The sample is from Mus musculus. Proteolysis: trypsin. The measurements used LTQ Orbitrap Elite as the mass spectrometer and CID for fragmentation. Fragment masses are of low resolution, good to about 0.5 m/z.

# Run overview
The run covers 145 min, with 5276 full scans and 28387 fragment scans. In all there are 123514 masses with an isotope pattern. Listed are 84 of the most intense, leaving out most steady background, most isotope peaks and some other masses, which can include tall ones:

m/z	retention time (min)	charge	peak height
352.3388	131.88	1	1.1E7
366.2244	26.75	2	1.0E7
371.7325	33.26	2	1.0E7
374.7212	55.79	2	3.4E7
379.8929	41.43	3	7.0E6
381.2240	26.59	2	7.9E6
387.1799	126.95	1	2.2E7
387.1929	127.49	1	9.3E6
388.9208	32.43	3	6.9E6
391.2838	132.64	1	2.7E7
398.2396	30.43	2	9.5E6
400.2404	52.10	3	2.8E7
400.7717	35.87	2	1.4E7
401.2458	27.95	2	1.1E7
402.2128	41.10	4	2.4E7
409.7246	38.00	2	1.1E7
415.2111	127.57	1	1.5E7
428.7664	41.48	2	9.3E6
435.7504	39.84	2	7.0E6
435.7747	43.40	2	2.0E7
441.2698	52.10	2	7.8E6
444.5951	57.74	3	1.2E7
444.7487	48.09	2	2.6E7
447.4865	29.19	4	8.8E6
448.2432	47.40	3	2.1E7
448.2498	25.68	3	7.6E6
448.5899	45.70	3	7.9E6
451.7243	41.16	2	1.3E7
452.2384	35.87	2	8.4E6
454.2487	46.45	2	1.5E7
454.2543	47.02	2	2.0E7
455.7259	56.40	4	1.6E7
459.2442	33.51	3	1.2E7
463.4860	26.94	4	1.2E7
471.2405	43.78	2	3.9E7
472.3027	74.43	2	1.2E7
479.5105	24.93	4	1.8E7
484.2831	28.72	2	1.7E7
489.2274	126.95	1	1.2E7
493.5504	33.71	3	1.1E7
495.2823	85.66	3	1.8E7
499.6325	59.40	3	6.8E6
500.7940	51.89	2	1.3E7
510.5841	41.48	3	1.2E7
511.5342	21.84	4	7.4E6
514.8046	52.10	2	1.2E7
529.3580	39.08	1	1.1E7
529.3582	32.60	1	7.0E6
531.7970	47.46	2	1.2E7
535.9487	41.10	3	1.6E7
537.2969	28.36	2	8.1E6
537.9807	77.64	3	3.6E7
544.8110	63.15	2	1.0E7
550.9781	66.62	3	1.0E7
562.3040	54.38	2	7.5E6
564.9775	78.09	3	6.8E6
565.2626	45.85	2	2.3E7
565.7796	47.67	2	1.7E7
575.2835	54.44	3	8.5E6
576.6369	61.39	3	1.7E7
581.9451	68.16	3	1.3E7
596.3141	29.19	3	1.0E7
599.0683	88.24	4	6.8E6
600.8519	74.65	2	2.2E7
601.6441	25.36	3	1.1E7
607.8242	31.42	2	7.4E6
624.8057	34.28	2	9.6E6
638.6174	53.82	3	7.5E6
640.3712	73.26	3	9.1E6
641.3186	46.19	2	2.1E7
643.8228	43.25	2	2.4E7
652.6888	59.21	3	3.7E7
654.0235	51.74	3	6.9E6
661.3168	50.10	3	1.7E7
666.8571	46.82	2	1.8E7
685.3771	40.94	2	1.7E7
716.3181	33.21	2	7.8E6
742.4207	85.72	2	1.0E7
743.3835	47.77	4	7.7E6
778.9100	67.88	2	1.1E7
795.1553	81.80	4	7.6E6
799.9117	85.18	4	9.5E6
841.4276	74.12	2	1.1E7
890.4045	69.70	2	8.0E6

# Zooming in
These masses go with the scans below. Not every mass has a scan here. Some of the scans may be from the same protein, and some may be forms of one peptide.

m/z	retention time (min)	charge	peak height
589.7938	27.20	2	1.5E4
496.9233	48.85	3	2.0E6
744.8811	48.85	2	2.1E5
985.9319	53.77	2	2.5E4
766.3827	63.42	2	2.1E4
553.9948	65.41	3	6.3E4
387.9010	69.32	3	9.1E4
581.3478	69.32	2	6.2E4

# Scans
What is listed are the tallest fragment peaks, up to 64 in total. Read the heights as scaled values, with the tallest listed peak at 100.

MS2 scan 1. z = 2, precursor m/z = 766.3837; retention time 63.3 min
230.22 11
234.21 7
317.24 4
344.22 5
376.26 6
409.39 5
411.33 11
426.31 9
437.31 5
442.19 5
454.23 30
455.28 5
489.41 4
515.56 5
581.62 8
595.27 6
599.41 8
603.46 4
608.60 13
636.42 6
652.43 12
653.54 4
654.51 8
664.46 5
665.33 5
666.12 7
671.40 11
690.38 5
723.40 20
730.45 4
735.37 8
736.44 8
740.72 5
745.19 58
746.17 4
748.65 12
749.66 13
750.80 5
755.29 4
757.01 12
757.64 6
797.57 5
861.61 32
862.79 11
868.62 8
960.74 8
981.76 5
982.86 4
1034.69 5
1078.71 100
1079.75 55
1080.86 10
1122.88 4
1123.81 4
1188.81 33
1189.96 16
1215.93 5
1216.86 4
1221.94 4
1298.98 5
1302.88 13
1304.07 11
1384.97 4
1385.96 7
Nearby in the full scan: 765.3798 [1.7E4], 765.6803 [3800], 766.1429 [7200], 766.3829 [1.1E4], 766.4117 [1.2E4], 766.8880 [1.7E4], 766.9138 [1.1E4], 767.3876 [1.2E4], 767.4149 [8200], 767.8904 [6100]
Top hit: [Carbamyl]-C[Carbamidomethyl]LHPLASETFVSK 80%
From: Four and a half LIM domains protein 1 (Fhl1, P97447), if the peptide is right
Interpreted peaks: y2 234.21, b2 317.24, a3 426.31, b3 454.23, b3 iso1 455.28, y11 2+ 608.60, a5 636.42, b5 664.46, b6 735.37, p-H2O 2+ 757.64, y7 797.57, y8 868.62, y9 981.76, y9 iso1 982.86, b9-H2O 1034.69, y10 1078.71, y10 iso1 1079.75

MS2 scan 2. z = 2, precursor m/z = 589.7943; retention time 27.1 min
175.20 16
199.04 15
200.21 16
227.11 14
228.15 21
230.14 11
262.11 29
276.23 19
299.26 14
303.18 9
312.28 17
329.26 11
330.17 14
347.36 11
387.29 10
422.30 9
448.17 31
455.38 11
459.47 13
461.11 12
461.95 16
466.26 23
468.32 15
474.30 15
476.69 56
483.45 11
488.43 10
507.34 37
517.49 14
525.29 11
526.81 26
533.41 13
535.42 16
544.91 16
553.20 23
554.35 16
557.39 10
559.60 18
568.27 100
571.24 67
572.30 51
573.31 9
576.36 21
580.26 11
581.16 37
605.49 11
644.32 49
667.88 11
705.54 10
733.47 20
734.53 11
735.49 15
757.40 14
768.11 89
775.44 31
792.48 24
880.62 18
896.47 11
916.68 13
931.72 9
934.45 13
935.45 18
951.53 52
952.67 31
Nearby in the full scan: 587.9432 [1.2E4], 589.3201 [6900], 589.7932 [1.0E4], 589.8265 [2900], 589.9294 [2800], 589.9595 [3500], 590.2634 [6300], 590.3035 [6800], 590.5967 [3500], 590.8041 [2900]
Top hit: ILC[Carbamidomethyl]NK[Carbamyl]C[Carbamidomethyl]ATR 80%
From: Four and a half LIM domains protein 1 (Fhl1, P97447), if the peptide is right
Interpreted peaks: y1 175.20, b2 227.11, y2 276.23, y3-H2O 329.26, y3 347.36, b3 387.29, y7 2+ 476.69, y4 507.34, y8 2+ 533.41, p-H2O 2+ 581.16, y6 792.48

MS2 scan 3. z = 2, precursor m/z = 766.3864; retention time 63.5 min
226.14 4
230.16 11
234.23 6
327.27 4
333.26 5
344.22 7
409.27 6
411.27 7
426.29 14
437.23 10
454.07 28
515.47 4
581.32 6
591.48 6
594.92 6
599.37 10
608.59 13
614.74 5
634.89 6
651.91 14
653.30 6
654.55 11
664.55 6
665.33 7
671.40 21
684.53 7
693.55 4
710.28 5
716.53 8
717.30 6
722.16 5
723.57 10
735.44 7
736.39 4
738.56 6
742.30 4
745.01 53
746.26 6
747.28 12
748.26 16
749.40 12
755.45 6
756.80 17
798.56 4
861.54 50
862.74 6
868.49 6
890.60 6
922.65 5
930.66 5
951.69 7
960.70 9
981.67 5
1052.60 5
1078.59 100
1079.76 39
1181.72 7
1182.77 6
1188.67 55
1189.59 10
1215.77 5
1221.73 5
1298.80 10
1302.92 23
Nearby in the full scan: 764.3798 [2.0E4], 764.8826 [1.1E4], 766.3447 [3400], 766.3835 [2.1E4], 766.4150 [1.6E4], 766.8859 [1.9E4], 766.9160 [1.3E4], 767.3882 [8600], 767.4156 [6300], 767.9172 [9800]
Top hit: [Carbamyl]-C[Carbamidomethyl]LHPLASETFVSK 80%
From: Four and a half LIM domains protein 1 (Fhl1, P97447), if the peptide is right
Interpreted peaks: y2 234.23, y3 333.26, a3 426.29, b3 454.07, y5 581.32, y11-H2O 2+ 599.37, y11 2+ 608.59, y6 710.28, b6 735.44, y8 868.49, y9 981.67, b9 1052.60, y10 1078.59, y10 iso1 1079.76, y11 1215.77, b11 1298.80

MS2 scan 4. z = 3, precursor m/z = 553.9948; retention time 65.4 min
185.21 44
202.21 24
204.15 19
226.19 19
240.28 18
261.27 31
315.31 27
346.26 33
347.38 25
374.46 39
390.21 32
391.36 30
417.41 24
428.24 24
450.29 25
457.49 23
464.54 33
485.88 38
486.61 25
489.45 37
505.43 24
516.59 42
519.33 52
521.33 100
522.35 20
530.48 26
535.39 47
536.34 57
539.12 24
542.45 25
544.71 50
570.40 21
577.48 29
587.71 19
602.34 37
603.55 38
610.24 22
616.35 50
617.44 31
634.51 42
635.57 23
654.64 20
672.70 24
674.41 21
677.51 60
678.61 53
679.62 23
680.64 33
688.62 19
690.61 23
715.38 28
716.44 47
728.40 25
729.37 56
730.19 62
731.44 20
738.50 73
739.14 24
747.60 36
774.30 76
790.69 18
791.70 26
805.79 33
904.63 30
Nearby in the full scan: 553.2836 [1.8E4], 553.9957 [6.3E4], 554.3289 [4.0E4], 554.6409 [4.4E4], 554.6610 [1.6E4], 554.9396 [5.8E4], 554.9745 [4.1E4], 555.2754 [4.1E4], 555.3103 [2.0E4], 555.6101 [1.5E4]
Top hit: LAEK[Carbamidomethyl]EKVDLLFLGK 40%; LAEKEK[Carbamidomethyl]VDLLFLGK 15%; LAE[Carbamidomethyl]KEKVDLLFLGK 10%; LAEKE[Carbamidomethyl]KVDLLFLGK 5%
Same sequence; the site is what is uncertain.
From: Electron transfer flavoprotein subunit beta (Etfb, Q9DCW4), if the peptide is right
Interpreted peaks, assuming the first: b2 185.21, y2 204.15, y4 464.54, b8 2+ 485.88, b9 2+ 542.45, y5 577.48, b11 2+ or y6-H2O 672.70, y6 690.61, b12 2+ 729.37, y13 2+ 774.30, y7 805.79, y8 904.63

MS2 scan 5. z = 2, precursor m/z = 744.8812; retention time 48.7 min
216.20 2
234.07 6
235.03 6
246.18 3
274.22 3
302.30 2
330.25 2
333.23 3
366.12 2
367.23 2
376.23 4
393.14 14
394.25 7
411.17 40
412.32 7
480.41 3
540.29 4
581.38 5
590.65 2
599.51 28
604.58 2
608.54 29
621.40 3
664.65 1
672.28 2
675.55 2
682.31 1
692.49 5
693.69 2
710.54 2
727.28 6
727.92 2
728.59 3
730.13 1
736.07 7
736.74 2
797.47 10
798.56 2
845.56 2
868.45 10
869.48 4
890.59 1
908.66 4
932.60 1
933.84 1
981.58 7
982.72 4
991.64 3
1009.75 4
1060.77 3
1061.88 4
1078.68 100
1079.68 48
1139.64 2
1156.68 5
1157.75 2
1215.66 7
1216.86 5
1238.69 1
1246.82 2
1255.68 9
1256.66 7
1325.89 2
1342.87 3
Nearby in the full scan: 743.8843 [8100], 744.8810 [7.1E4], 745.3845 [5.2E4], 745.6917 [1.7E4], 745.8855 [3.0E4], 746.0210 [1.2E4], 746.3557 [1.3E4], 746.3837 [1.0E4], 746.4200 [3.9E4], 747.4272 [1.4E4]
Top hit: C[Carbamidomethyl]LHPLASETFVSK 99%
From: Four and a half LIM domains protein 1 (Fhl1, P97447)
Interpreted peaks: y2 234.07, a2 246.18, b2 274.22, y3 333.23, b3-H2O 393.14, b3 411.17, b3 iso1 412.32, y4 480.41, y5 581.38, y11-H2O 2+ 599.51, y11 2+ 608.54, b5 621.40, p-H2O 2+ 736.07, y7 797.47, y7 iso1 798.56, y8 868.45, y8 iso1 869.48, b9-H2O 991.64, y10 1078.68, y10 iso1 1079.68, b10 1156.68, b10 iso1 1157.75, y11 1215.66, y11 iso1 1216.86, b11 1255.68, b11 iso1 1256.66

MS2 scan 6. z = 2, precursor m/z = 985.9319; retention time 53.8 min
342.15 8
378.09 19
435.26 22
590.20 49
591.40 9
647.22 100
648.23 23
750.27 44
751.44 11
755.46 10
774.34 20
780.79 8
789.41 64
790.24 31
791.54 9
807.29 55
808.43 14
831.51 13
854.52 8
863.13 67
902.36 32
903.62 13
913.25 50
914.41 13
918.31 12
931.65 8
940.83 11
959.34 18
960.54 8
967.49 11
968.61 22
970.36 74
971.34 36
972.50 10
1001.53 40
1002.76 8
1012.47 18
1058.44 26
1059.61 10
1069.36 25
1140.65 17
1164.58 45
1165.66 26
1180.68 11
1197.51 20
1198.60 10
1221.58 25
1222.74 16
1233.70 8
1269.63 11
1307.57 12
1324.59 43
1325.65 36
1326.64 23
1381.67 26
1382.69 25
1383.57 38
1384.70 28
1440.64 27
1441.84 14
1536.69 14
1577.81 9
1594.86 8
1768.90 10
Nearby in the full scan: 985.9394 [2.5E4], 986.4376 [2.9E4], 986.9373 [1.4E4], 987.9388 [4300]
Top hit: FVFHNEQVYC[Carbamidomethyl]PDC[Carbamidomethyl]AK[Carbamidomethyl] 50%; FVFHNEQVYC[Carbamidomethyl]PD[Carbamidomethyl]C[Carbamidomethyl]AK 20%
Same sequence; the site is what is uncertain.
From: Four and a half LIM domains protein 1 (Fhl1, P97447), if the peptide is right
Interpreted peaks, assuming the first: y3 435.26, y9-H2O 2+ 590.20, y5 647.22, y5 iso1 648.23, b6 774.34, y12 2+ 789.41, y6 807.29, y6 iso1 808.43, y13 2+ 863.13, b7 902.36, y7 970.36, y7 iso1 971.34, b8 1001.53, y8 1069.36, b9 1164.58, b9 iso1 1165.66, y9 1197.51, y9 iso1 1198.60, b10-NH3 1307.57, b10 1324.59, b10 iso1 1325.65, y11 1440.64, y11 iso1 1441.84, b12 1536.69

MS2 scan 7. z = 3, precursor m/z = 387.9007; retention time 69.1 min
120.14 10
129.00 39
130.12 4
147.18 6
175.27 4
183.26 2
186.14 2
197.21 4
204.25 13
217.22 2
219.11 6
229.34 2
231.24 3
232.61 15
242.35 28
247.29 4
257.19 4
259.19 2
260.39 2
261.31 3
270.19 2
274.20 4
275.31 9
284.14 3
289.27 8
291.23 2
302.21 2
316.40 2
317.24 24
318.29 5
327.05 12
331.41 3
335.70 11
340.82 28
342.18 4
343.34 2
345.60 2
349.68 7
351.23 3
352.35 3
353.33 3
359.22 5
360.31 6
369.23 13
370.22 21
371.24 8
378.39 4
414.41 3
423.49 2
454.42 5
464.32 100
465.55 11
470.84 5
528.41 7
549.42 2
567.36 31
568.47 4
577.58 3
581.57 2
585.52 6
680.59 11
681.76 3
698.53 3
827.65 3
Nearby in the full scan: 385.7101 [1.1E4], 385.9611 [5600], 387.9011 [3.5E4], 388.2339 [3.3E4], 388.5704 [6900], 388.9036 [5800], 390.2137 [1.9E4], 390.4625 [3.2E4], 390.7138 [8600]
Top hit: EKVDLLFLGK 99%
From: Electron transfer flavoprotein subunit beta (Etfb, Q9DCW4)
Interpreted peaks: immonium F 120.14, y1 147.18, y2-H2O 186.14, y2 204.25, y4 2+ 232.61, y5 2+ 289.27, y3 317.24, b6-H2O 2+ 340.82, y4 464.32, b5-H2O 567.36, b5-H2O iso1 568.47, y5 577.58, b5 585.52, b6 698.53

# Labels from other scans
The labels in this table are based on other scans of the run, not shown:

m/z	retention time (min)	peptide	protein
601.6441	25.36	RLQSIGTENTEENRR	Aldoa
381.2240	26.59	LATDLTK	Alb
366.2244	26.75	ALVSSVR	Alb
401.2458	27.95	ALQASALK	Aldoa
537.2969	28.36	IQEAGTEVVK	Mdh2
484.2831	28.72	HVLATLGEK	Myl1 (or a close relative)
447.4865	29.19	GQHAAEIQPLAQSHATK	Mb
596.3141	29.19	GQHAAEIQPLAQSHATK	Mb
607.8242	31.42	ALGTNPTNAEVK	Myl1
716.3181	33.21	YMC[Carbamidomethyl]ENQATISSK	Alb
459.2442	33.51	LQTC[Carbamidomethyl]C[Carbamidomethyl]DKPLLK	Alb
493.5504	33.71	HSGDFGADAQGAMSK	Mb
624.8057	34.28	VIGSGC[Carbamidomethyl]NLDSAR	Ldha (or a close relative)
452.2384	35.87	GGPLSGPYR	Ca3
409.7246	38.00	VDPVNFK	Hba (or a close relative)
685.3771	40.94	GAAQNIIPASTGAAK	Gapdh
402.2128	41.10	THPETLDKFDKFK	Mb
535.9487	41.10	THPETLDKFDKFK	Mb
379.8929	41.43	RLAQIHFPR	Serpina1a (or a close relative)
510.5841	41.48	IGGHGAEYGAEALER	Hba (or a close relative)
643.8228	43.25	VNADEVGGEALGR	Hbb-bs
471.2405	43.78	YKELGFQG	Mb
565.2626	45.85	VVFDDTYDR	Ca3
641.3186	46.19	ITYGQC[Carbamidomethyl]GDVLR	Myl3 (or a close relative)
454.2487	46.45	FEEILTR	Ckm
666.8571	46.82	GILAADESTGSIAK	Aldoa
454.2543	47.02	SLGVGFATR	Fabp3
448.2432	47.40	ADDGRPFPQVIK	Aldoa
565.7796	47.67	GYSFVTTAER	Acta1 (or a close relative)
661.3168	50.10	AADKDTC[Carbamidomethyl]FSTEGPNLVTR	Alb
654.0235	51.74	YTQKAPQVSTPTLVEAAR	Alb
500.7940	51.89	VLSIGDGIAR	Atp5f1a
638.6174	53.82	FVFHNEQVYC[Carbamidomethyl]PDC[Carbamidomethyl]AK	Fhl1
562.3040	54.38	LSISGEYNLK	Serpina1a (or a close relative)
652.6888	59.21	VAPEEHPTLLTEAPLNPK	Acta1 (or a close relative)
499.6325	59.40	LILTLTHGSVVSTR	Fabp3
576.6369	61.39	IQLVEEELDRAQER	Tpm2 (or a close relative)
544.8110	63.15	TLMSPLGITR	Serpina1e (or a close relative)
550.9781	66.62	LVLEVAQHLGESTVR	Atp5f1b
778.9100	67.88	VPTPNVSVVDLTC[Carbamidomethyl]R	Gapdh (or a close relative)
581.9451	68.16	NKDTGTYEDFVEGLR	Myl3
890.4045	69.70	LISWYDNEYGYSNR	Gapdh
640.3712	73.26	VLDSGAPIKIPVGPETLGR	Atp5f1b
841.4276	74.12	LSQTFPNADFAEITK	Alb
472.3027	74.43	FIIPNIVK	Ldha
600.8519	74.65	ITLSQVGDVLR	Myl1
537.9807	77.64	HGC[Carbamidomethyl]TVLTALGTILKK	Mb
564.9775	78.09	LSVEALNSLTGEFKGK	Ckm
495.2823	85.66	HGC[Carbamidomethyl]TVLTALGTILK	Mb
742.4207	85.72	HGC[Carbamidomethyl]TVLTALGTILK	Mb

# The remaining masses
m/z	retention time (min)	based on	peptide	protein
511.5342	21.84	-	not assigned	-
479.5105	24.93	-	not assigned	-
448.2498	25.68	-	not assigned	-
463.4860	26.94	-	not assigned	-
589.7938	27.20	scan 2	ILC[Carbamidomethyl]NK[Carbamyl]C[Carbamidomethyl]ATR (uncertain)	Fhl1, if the peptide is right
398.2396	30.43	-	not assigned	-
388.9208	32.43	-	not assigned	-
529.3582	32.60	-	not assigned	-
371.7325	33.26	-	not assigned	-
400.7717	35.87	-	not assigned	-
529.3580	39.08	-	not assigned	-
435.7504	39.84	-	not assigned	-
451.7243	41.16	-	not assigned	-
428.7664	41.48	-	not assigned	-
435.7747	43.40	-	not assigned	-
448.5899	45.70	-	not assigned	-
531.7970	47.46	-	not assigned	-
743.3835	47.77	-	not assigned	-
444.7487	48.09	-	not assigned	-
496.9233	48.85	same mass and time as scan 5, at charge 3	C[Carbamidomethyl]LHPLASETFVSK	Fhl1
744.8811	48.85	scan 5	C[Carbamidomethyl]LHPLASETFVSK	Fhl1
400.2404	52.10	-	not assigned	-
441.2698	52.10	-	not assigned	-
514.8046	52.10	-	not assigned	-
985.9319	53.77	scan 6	FVFHNEQVYC[Carbamidomethyl]PDC[Carbamidomethyl]AK[Carbamidomethyl] (uncertain)	Fhl1, if the peptide is right
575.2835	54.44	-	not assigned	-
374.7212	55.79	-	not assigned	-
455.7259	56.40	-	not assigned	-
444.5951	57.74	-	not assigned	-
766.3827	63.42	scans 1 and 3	[Carbamyl]-C[Carbamidomethyl]LHPLASETFVSK (uncertain)	Fhl1, if the peptide is right
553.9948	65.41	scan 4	LAEK[Carbamidomethyl]EKVDLLFLGK (only a guess)	Etfb, if the peptide is right
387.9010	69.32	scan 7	EKVDLLFLGK	Etfb
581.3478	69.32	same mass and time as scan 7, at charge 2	EKVDLLFLGK	Etfb
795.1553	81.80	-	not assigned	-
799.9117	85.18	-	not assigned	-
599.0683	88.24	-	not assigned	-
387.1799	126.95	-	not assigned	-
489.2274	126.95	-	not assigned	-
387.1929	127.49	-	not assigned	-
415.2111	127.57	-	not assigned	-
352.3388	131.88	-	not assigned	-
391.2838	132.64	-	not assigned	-